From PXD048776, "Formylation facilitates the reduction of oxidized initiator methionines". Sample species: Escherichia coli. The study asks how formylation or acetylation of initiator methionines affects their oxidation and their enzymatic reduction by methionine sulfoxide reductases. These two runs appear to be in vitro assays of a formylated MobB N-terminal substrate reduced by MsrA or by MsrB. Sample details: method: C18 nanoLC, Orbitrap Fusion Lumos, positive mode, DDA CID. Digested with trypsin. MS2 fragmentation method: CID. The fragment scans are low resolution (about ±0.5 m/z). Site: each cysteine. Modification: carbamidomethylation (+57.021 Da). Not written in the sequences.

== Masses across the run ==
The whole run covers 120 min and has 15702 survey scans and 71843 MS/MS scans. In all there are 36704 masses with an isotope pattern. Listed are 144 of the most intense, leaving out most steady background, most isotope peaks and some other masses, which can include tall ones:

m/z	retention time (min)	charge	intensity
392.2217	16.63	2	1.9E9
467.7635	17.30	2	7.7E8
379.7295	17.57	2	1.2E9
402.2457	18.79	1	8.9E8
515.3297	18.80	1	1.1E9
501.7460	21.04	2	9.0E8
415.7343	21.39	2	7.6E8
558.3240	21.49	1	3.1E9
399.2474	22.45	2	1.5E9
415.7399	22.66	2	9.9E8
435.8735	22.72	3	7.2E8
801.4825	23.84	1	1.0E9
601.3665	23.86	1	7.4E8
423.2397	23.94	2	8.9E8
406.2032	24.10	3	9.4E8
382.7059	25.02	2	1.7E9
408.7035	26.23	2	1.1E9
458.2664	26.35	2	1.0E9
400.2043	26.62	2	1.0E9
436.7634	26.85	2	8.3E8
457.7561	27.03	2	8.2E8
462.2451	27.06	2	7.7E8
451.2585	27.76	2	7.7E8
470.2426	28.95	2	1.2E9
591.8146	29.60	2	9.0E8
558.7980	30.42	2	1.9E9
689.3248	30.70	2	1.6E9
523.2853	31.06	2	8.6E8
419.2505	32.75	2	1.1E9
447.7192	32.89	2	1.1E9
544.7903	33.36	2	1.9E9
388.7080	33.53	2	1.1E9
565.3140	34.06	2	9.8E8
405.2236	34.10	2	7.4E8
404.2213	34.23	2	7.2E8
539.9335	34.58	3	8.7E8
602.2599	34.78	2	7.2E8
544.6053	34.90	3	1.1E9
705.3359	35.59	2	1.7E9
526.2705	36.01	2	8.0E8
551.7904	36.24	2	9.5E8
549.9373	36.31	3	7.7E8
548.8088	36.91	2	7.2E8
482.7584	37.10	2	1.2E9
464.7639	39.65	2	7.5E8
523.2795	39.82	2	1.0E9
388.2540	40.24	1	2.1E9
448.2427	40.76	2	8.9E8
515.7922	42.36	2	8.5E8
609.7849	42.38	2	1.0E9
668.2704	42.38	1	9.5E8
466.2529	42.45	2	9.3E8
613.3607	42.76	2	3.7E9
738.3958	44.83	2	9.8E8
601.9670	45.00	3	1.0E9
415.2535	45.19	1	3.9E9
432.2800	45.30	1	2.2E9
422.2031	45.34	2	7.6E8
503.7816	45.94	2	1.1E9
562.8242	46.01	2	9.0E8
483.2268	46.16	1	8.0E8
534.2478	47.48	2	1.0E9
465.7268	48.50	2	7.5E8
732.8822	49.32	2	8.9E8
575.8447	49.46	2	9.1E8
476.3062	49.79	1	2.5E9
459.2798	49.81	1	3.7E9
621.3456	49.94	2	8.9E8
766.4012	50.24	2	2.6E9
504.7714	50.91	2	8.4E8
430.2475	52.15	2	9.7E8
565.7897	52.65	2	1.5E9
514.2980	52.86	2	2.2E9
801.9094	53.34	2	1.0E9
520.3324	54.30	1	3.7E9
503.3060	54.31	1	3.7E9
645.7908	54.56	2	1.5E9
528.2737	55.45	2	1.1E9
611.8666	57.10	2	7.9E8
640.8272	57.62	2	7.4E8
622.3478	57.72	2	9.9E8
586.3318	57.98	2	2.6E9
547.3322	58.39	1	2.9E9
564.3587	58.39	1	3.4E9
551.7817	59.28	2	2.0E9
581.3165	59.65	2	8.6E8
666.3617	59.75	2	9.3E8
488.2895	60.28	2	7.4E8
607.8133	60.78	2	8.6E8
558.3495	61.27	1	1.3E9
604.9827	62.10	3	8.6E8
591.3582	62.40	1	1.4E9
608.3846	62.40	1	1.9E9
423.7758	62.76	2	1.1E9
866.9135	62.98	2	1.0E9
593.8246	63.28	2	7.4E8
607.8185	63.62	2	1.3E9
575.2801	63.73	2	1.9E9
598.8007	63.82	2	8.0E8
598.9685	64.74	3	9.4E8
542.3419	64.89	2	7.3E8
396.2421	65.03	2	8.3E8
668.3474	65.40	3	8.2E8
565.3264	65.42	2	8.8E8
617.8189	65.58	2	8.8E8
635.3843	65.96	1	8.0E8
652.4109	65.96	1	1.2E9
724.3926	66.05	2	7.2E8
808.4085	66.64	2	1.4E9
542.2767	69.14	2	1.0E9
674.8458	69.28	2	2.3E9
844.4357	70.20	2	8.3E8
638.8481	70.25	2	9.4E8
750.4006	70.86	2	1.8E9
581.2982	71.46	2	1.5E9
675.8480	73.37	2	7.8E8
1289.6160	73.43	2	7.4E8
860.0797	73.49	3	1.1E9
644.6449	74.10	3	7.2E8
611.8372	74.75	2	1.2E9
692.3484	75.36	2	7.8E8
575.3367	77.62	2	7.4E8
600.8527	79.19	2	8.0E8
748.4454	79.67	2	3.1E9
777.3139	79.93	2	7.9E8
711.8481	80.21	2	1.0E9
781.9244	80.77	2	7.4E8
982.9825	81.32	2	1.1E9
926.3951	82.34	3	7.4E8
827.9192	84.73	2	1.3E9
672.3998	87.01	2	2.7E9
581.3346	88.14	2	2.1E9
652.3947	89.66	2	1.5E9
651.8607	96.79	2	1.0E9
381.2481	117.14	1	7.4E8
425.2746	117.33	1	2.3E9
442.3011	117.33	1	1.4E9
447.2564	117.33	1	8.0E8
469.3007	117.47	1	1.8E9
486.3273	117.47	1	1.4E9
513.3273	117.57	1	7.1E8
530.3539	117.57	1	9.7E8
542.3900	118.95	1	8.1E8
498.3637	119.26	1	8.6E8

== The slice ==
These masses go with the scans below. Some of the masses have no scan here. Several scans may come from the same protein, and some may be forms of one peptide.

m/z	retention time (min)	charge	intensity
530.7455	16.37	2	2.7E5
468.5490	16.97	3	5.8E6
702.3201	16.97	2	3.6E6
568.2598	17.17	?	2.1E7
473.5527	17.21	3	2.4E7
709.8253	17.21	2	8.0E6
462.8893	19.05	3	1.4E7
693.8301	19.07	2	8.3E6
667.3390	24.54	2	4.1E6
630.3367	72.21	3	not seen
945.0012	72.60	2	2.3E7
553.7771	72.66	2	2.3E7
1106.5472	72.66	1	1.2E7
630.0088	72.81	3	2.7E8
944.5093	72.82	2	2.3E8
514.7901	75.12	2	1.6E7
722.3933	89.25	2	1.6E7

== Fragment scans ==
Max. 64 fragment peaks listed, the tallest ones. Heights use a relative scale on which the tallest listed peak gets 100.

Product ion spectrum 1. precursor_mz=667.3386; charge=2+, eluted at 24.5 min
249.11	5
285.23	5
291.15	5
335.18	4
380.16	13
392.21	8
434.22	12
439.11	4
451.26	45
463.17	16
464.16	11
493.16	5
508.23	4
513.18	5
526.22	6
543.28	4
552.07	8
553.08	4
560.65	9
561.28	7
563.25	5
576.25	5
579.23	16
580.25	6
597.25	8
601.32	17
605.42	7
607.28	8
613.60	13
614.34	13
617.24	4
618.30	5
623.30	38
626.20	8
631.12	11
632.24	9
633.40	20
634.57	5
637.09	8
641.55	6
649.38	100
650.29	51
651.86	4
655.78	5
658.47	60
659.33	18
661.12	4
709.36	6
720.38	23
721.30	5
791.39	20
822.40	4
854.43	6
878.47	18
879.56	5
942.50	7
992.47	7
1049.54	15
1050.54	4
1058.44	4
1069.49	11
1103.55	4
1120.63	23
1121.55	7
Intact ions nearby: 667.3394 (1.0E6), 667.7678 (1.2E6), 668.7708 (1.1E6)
What each peak is: 285.23 b3, 291.15 y3, 392.21 y4, 463.17 y5, 526.22 b6-NH3, 543.28 b6, 576.25 y6, 597.25 b7-NH3, 614.34 b7, 633.40 y7, 634.57 y7 isotope, 658.47 precursor-H2O++, 720.38 y8, 721.30 y8 isotope, 791.39 y9, 854.43 b10-NH3, 878.47 y10, 879.56 y10 isotope, 942.50 b11, 992.47 y11, 1049.54 y12, 1050.54 y12 isotope, 1103.55 y13-NH3, 1120.63 y13, 1121.55 y13 isotope
Proposed peptide: VNAGNSASGLATSGK
Certainty: 99%
From: Antigen 43 (flu, P39180)

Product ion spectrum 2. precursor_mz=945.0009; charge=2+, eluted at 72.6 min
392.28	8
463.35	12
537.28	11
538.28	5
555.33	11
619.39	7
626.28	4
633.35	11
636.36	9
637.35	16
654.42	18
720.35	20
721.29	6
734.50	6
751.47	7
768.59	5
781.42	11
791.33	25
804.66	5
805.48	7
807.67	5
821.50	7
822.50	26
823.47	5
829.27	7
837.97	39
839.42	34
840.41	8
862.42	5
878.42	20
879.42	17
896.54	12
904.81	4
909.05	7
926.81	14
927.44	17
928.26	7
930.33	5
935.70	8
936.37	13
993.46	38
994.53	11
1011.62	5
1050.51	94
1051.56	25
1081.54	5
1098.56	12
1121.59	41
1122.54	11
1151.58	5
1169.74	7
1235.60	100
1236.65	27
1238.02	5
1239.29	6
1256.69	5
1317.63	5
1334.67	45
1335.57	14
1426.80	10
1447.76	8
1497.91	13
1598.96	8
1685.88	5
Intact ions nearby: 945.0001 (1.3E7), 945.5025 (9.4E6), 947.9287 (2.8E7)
Relative to scan 1, this peptide measures about 555.32 Da heavier. Recurring here: scan 1's y4, y5, y7, y8, y9 and y10. Moved by the same mass: scan 1's b6 to 1098.56 (b11 here), b7 to 1169.74 (b12 here), b11 to 1497.91 (b16 here).
What each peak is: 392.28 y4, 463.35 y5, 537.28 b5-H2O, 555.33 b5, 626.28 a6, 633.35 y7, 636.36 b6-H2O, 637.35 b6-NH3, 654.42 b6, 720.35 y8, 721.29 y8 isotope, 751.47 b7-NH3, 768.59 b7, 781.42 y17++, 791.33 y9, 821.50 b8-H2O, 822.50 b8-NH3, 823.47 b8-NH3 isotope, 837.97 y18++, 839.42 b8, 840.41 b8 isotope, 878.42 y10, 896.54 b9, 993.46 y11, 1011.62 b10, 1050.51 y12, 1051.56 y12 isotope, 1081.54 b11-NH3, 1098.56 b11, 1121.59 y13, 1122.54 y13 isotope, 1151.58 b12-H2O, 1169.74 b12, 1235.60 y14, 1236.65 y14 isotope, 1256.69 b13, 1317.63 y15-NH3, 1334.67 y15, 1335.57 y15 isotope, 1426.80 b15, 1447.76 y16, 1497.91 b16, 1598.96 b17, 1685.88 b18
Proposed peptide: TILNLVNAGN(+0.98)SASGLATSGK
Certainty: 98%
From: Antigen 43 (flu, P39180)

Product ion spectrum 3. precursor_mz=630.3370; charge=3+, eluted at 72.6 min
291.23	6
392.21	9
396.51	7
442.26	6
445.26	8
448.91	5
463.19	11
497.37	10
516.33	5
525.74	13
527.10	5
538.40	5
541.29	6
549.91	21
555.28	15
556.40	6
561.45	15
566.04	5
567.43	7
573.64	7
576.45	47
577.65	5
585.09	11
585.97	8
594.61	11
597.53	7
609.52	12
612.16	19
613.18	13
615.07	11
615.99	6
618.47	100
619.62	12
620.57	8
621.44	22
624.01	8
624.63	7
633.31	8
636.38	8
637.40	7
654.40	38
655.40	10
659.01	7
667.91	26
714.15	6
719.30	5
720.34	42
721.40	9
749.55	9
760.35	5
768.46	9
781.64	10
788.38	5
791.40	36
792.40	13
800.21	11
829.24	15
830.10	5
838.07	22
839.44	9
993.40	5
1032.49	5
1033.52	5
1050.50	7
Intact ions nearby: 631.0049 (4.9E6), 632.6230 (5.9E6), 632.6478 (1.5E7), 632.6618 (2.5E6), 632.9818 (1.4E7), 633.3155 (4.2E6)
The same neutral mass as scan 2, in a different charge state and at about the same time. Shared peaks include scan 2's y5, y7, y8, y9, y11, y12, y17++ and y18++.
What each peak is: 291.23 y3, 392.21 y4, 442.26 b4, 445.26 y5-H2O, 463.19 y5, 497.37 y11++ or b10-H2O++, 525.74 y12++, 549.91 b11++, 555.28 b5, 556.40 b5 isotope, 561.45 y13++, 576.45 y6 or b12-H2O++, 618.47 y14++, 633.31 y7, 636.38 b6-H2O, 654.40 b6, 655.40 b6 isotope, 667.91 y15++, 720.34 y8, 721.40 y8 isotope, 749.55 b16++, 768.46 b7, 781.64 y17++, 791.40 y9, 792.40 y9 isotope, 800.21 b17++, 838.07 y18++, 839.44 b8, 993.40 y11, 1032.49 y12-H2O, 1050.50 y12
Proposed peptide: TILNLVNAGN(+0.98)SASGLATSGK
Certainty: 95%
From: Antigen 43 (flu, P39180)

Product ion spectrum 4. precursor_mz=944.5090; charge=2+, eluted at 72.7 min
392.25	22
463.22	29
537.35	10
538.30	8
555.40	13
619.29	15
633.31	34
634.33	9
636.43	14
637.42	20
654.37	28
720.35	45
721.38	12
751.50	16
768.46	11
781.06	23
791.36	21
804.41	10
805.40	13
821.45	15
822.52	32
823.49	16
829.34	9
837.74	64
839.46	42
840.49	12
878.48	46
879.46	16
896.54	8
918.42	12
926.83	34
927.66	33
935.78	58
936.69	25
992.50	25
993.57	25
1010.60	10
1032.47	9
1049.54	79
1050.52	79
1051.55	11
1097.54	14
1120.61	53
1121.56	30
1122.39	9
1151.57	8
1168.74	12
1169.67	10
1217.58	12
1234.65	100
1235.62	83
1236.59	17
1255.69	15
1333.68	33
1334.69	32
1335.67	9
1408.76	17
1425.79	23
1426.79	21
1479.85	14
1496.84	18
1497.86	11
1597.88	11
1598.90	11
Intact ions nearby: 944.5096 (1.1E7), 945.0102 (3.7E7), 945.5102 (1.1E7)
Against scan 2, the neutral mass is about 0.98 Da lighter. The peaks in common include scan 2's y4, y5, y7, y8, y9, y10, y17++ and y18++.
What each peak is: 392.25 y4, 463.22 y5, 537.35 b5-H2O, 555.40 b5, 633.31 y7, 634.33 y7 isotope, 636.43 b6-H2O, 637.42 b6-NH3, 654.37 b6, 720.35 y8, 721.38 y8 isotope, 751.50 b7-NH3, 768.46 b7, 781.06 y17++, 791.36 y9, 821.45 b8-H2O, 822.52 b8-NH3, 823.49 b8-NH3 isotope, 837.74 y18++, 839.46 b8, 840.49 b8 isotope, 878.48 y10, 896.54 b9, 935.78 precursor-H2O++, 992.50 y11, 1010.60 b10, 1032.47 y12-NH3, 1049.54 y12, 1097.54 b11, 1120.61 y13, 1121.56 y13 isotope, 1151.57 b12-NH3, 1168.74 b12, 1169.67 b12 isotope, 1217.58 y14-NH3, 1234.65 y14, 1235.62 y14 isotope, 1255.69 b13, 1333.68 y15, 1334.69 y15 isotope, 1408.76 b15-NH3, 1425.79 b15, 1426.79 b15 isotope, 1479.85 b16-NH3, 1496.84 b16, 1497.86 b16 isotope, 1597.88 b17, 1598.90 b17 isotope
Proposed peptide: TILNLVNAGNSASGLATSGK
Certainty: 99%
From: Antigen 43 (flu, P39180)

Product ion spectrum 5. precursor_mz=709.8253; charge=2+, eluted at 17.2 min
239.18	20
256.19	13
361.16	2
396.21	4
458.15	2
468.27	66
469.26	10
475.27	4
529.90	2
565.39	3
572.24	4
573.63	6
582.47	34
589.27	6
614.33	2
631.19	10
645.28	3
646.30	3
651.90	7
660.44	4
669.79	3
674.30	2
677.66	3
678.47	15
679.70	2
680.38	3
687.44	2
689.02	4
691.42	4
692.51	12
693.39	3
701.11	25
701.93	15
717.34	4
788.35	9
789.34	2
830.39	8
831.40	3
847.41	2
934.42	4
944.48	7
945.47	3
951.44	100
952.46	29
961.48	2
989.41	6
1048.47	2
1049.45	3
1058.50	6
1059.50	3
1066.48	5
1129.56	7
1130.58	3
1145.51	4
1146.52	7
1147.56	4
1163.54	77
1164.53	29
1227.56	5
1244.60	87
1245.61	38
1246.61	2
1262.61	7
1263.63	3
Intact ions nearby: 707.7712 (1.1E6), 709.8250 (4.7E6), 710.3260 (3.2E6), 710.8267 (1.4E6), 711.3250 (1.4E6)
What each peak is: 239.18 b2-NH3, 256.19 b2, 361.16 y3, 458.15 y4-NH3, 468.27 b4, 469.26 b4 isotope, 475.27 y4, 572.24 y5-NH3, 582.47 y10++, 589.27 y5, 614.33 b5-NH3, 631.19 b5, 660.44 y11++, 674.30 a6, 701.11 precursor-H2O++, 717.34 y6, 788.35 y7, 789.34 y7 isotope, 830.39 b7, 831.40 b7 isotope, 934.42 y8-NH3, 944.48 b8, 945.47 b8 isotope, 951.44 y8, 952.46 y8 isotope, 1048.47 y9-H2O, 1049.45 y9-NH3, 1058.50 b9, 1059.50 b9 isotope, 1066.48 y9, 1129.56 b10, 1130.58 b10 isotope, 1145.51 y10-H2O, 1146.52 y10-NH3, 1147.56 y10-NH3 isotope, 1163.54 y10, 1164.53 y10 isotope, 1227.56 b11-NH3, 1244.60 b11, 1245.61 b11 isotope
Proposed peptide: VRPDM(+31.99)AQNNADR
Certainty: 90%
From: Antigen 43 (flu, P39180)

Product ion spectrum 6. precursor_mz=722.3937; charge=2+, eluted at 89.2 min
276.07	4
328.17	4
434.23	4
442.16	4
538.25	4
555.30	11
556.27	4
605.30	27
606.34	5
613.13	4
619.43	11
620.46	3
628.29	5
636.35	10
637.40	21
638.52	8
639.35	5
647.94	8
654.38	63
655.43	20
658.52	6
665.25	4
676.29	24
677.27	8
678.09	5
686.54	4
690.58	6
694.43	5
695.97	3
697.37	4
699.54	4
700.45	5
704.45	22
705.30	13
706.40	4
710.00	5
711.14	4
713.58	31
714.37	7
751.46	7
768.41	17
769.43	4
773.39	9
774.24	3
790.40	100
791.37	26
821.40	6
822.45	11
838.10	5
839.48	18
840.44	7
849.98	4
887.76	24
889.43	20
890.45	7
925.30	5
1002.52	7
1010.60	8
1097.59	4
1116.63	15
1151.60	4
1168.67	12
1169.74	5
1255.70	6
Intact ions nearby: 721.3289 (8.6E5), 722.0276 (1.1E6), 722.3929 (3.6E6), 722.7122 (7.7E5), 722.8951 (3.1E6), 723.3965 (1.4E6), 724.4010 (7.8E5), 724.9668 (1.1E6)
Against scan 4, this peptide measures about 444.23 Da lighter. Shared peaks include that scan's b5, b6, b7, b8, b10, b11, b12 and b13. Moved by the same mass: that scan's y8 to 276.07 (y3 here), y10 to 434.23 (y5 here), y12 to 605.30 (y7 here), y13 to 676.29 (y8 here), y14 to 790.40 (y9 here).
What each peak is: 276.07 y3, 328.17 b3, 434.23 y5, 442.16 b4, 538.25 b5-NH3, 555.30 b5, 556.27 b5 isotope, 605.30 y7, 606.34 y7 isotope, 636.35 b6-H2O, 637.40 b6-NH3, 638.52 b6-NH3 isotope, 654.38 b6, 655.43 b6 isotope, 676.29 y8, 677.27 y8 isotope, 713.58 precursor-H2O++, 751.46 b7-NH3, 768.41 b7, 769.43 b7 isotope, 773.39 y9-NH3, 774.24 y9-NH3 isotope, 790.40 y9, 791.37 y9 isotope, 821.40 b8-H2O, 822.45 b8-NH3, 839.48 b8, 840.44 b8 isotope, 889.43 y10, 890.45 y10 isotope, 1002.52 y11, 1010.60 b10, 1097.59 b11, 1116.63 y12, 1151.60 b12-NH3, 1168.67 b12, 1169.74 b12 isotope, 1255.70 b13
Proposed peptide: TILNLVNAGNSASGL
Certainty: 99%
From: Antigen 43 (flu, P39180)

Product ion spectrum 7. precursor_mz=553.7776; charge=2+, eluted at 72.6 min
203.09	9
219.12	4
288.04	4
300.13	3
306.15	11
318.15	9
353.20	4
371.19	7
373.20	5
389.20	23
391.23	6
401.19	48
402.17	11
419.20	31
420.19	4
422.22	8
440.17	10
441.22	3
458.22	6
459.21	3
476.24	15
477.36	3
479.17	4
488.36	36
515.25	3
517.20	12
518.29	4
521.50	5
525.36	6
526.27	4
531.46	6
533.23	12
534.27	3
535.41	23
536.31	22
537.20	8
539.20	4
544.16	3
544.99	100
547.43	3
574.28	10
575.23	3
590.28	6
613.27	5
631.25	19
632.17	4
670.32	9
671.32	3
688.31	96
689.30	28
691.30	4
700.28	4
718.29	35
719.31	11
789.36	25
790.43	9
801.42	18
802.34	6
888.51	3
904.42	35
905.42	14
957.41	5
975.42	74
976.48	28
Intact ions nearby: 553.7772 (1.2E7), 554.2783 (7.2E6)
What each peak is: 203.09 y2, 219.12 b2, 288.04 b3-H2O, 300.13 y3-H2O, 306.15 b3, 318.15 y3, 371.19 y4-H2O, 389.20 y4, 391.23 a4, 401.19 b4-H2O, 402.17 b4-H2O isotope, 419.20 b4, 420.19 b4 isotope, 458.22 b5-H2O, 476.24 b5, 477.36 b5 isotope, 515.25 b6-H2O, 517.20 y5, 518.29 y5 isotope, 533.23 b6, 534.27 b6 isotope, 544.99 precursor-H2O++, 574.28 y6, 575.23 y6 isotope, 590.28 b7, 613.27 y7-H2O, 631.25 y7, 632.17 y7 isotope, 670.32 y8-H2O, 688.31 y8, 689.30 y8 isotope, 700.28 b8-H2O, 718.29 b8, 719.31 b8 isotope, 789.36 b9, 790.43 b9 isotope, 801.42 y9, 802.34 y9 isotope, 888.51 y10, 904.42 b10, 905.42 b10 isotope, 957.41 b11-H2O, 975.42 b11, 976.48 b11 isotope
Proposed peptide: AFSIGGGQADAL
Certainty: 99%
From: Antigen 43 (flu, P39180)

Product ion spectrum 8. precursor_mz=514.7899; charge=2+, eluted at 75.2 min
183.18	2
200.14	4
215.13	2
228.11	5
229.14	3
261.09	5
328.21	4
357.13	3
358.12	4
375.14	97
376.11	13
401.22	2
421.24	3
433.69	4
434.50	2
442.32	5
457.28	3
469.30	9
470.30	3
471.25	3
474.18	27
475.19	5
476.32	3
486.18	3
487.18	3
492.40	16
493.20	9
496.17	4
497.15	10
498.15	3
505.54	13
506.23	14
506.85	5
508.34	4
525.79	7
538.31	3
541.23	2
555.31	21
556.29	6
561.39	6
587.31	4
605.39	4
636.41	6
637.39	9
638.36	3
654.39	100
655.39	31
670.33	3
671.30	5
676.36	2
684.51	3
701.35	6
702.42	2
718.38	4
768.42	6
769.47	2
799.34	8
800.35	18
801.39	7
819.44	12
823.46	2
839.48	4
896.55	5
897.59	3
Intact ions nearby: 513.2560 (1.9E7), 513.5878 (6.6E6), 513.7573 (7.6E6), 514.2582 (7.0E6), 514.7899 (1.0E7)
Against scan 6, this peptide measures about 415.21 Da lighter. The peaks in common include scan 6's b3, b4, b5, b6, b7 and b8. Shifted by that mass: that scan's y8 to 261.09 (y3 here), y9 to 375.14 (y4 here), y10 to 474.18 (y5 here), y11 to 587.31 (y6 here), y12 to 701.35 (y7 here).
What each peak is: 215.13 b2, 261.09 y3, 328.21 b3, 357.13 y4-H2O, 358.12 y4-NH3, 375.14 y4, 376.11 y4 isotope, 442.32 b4, 474.18 y5, 475.19 y5 isotope, 505.54 precursor-H2O++, 538.31 b5-NH3, 555.31 b5, 556.29 b5 isotope, 587.31 y6, 636.41 b6-H2O, 637.39 b6-NH3, 638.36 b6-NH3 isotope, 654.39 b6, 655.39 b6 isotope, 701.35 y7, 702.42 y7 isotope, 768.42 b7, 769.47 b7 isotope, 839.48 b8, 896.55 b9, 897.59 b9 isotope
Proposed peptide: TILNLVNAGN
Certainty: 99%
From: Antigen 43 (flu, P39180)

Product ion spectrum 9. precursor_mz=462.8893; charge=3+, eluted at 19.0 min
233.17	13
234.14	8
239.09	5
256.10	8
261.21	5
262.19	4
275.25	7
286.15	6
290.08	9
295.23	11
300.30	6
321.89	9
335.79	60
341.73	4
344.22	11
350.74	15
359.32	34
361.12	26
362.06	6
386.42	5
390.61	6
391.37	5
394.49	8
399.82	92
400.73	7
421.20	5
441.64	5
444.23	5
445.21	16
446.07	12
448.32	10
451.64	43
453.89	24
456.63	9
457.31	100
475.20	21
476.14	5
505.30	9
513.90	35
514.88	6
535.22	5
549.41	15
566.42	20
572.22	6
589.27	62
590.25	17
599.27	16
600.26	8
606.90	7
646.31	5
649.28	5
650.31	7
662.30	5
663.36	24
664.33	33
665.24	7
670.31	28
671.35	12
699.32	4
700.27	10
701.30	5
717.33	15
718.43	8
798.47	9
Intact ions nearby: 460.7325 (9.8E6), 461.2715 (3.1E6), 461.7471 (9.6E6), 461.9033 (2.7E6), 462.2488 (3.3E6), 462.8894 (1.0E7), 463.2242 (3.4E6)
Relative to scan 5, the neutral mass is about 31.99 Da lighter. Recurring here: scan 5's b2, y3, y4, y5 and y6. Shifted by that mass, divided by the ion's charge: that scan's b5 to 599.27, b7 to 798.47, y10++ to 566.42.
What each peak is: 239.09 b2-NH3, 256.10 b2, 290.08 y2, 295.23 y5++, 335.79 b6++, 359.32 y6++, 361.12 y3, 362.06 y3 isotope, 399.82 b7++, 456.63 b8++, 475.20 y4, 476.14 y4 isotope, 513.90 b9++, 549.41 b10++, 566.42 y10++, 572.22 y5-NH3, 589.27 y5, 590.25 y5 isotope, 599.27 b5, 606.90 b11++, 670.31 b6, 671.35 b6 isotope, 699.32 y6-H2O, 700.27 y6-NH3, 701.30 y6-NH3 isotope, 717.33 y6, 718.43 y6 isotope, 798.47 b7
Proposed peptide: VRPDMAQNNADR
Certainty: 99%
From: Antigen 43 (flu, P39180)

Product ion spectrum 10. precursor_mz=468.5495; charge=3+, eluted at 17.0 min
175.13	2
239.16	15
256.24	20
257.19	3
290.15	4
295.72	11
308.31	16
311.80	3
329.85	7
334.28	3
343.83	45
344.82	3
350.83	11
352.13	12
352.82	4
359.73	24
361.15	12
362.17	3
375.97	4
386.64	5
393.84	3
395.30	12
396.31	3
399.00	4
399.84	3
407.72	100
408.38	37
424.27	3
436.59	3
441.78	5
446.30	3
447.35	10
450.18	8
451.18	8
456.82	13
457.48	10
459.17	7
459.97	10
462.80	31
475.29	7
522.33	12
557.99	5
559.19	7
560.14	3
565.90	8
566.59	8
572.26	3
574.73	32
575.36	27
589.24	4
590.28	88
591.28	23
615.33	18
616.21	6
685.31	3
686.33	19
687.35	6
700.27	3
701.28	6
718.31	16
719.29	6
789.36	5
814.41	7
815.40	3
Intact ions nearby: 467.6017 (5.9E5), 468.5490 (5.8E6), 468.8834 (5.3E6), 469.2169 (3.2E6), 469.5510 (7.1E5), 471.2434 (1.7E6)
Compared with scan 9, this peptide measures about 16.98 Da heavier. The peaks in common include that scan's b2, y2, y3, y4, y5++ and y6++. Moved by the same mass, divided by the ion's charge: that scan's b6++ to 343.83, b9++ to 522.33, y10++ to 574.73.
What each peak is: 175.13 y1, 239.16 b2-NH3, 256.24 b2, 290.15 y2, 295.72 y5++, 308.31 b5++, 343.83 b6++, 350.83 y6-H2O++, 359.73 y6++, 361.15 y3, 362.17 y3 isotope, 395.30 y7++, 407.72 b7++, 450.18 b4-H2O, 451.18 b4-NH3, 462.80 precursor-H2O+++, 475.29 y4, 522.33 b9++, 565.90 y10-H2O++, 572.26 y5-H2O, 574.73 y10++, 590.28 y5, 591.28 y5 isotope, 615.33 b5, 616.21 b5 isotope, 686.33 b6, 687.35 b6 isotope, 700.27 y6-H2O, 718.31 y6, 719.29 y6 isotope, 789.36 y7, 814.41 b7, 815.40 b7 isotope
Proposed peptide: VRPDM(+15.99)AQN(+0.98)NADR
Certainty: 75%
Also possible: VRPDM(+15.99)AQNN(+0.98)ADR (confidence 20%)
The doubt is over which residue is modified.
From: Antigen 43 (flu, P39180)

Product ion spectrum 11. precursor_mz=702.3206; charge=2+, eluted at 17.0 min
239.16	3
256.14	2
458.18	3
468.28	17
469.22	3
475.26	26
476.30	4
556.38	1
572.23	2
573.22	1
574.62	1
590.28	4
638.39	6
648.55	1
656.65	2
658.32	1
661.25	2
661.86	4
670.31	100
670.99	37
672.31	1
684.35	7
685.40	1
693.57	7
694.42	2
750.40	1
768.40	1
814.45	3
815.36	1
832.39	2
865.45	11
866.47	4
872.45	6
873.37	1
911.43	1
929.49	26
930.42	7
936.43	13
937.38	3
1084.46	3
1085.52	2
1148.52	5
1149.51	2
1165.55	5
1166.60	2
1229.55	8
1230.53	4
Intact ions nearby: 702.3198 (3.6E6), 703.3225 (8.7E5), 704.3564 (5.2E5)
Against scan 5, this peptide measures about 15.01 Da lighter. The peaks in common include that scan's b4 and y4. Shifted by that mass: scan 5's b8 to 929.49, b11 to 1229.55, y8 to 936.43, y10 to 1148.52.
What each peak is: 239.16 b2-NH3, 458.18 y4-NH3, 468.28 b4, 469.22 b4 isotope, 475.26 y4, 476.30 y4 isotope, 590.28 y5, 693.57 precursor-H2O++, 814.45 b7, 815.36 b7 isotope, 911.43 b8-H2O, 929.49 b8, 930.42 b8 isotope, 936.43 y8, 937.38 y8 isotope, 1148.52 y10, 1149.51 y10 isotope, 1229.55 b11, 1230.53 b11 isotope
Proposed peptide: VRPDM(+15.99)AQN(+0.98)NADR
Certainty: 80%
From: Antigen 43 (flu, P39180), if the peptide is right

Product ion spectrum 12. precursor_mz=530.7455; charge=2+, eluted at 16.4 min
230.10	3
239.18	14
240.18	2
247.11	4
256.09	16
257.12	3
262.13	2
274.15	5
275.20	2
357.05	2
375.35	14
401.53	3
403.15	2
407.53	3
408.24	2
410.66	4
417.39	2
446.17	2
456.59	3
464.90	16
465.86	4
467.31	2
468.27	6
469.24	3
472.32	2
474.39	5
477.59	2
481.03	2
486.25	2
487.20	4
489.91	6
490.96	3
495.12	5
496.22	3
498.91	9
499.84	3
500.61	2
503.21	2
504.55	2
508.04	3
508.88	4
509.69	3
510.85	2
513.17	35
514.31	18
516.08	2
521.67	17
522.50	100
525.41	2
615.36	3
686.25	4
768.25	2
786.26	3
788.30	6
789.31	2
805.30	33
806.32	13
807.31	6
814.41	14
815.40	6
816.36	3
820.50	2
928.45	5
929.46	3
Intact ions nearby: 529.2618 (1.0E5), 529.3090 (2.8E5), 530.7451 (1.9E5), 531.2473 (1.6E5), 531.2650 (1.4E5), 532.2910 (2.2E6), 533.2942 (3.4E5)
Against scan 5, this peptide measures about 358.16 Da lighter. Recurring here: that scan's b2 and b4. Moved by the same mass: that scan's y10 to 805.30 (y7 here).
What each peak is: 230.10 y2-NH3, 239.18 b2-NH3, 247.11 y2, 256.09 b2, 375.35 y3, 446.17 y4, 464.90 b8++, 468.27 b4, 469.24 b4 isotope, 521.67 precursor-H2O++, 615.36 b5, 686.25 b6, 788.30 y7-NH3, 789.31 y7-NH3 isotope, 805.30 y7, 806.32 y7 isotope, 814.41 b7, 815.40 b7 isotope, 928.45 b8, 929.46 b8 isotope
Proposed peptide: VRPDM(+15.99)AQNN
Certainty: 99%
From: Antigen 43 (flu, P39180)

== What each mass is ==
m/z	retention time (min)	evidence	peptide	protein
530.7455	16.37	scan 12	VRPDM(+15.99)AQNN	flu
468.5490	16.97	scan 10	VRPDM(+15.99)AQN(+0.98)NADR (site uncertain)	flu
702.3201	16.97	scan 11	VRPDM(+15.99)AQN(+0.98)NADR (uncertain)	flu, if the peptide is right
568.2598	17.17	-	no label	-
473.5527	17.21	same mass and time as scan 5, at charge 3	VRPDM(+31.99)AQNNADR	flu
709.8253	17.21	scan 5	VRPDM(+31.99)AQNNADR	flu
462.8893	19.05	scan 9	VRPDMAQNNADR	flu
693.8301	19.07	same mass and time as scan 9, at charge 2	VRPDMAQNNADR	flu
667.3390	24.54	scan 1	VNAGNSASGLATSGK	flu
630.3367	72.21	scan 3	TILNLVNAGN(+0.98)SASGLATSGK	flu
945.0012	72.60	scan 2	TILNLVNAGN(+0.98)SASGLATSGK	flu
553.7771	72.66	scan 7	AFSIGGGQADAL	flu
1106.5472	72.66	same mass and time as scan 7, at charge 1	AFSIGGGQADAL	flu
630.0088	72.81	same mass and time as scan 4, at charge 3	TILNLVNAGNSASGLATSGK	flu
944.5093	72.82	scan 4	TILNLVNAGNSASGLATSGK	flu
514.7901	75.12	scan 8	TILNLVNAGN	flu
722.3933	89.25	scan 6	TILNLVNAGNSASGL	flu

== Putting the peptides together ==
- Scans 1, 2, 3, 4, 5, 6, 7, 8, 9, 10 and 12: 7 peptides of Antigen 43 (flu, P39180). These scans cover residues 404-415, 615-626 and 638-657 of its 1039 residues. Scan 11 may belong here too.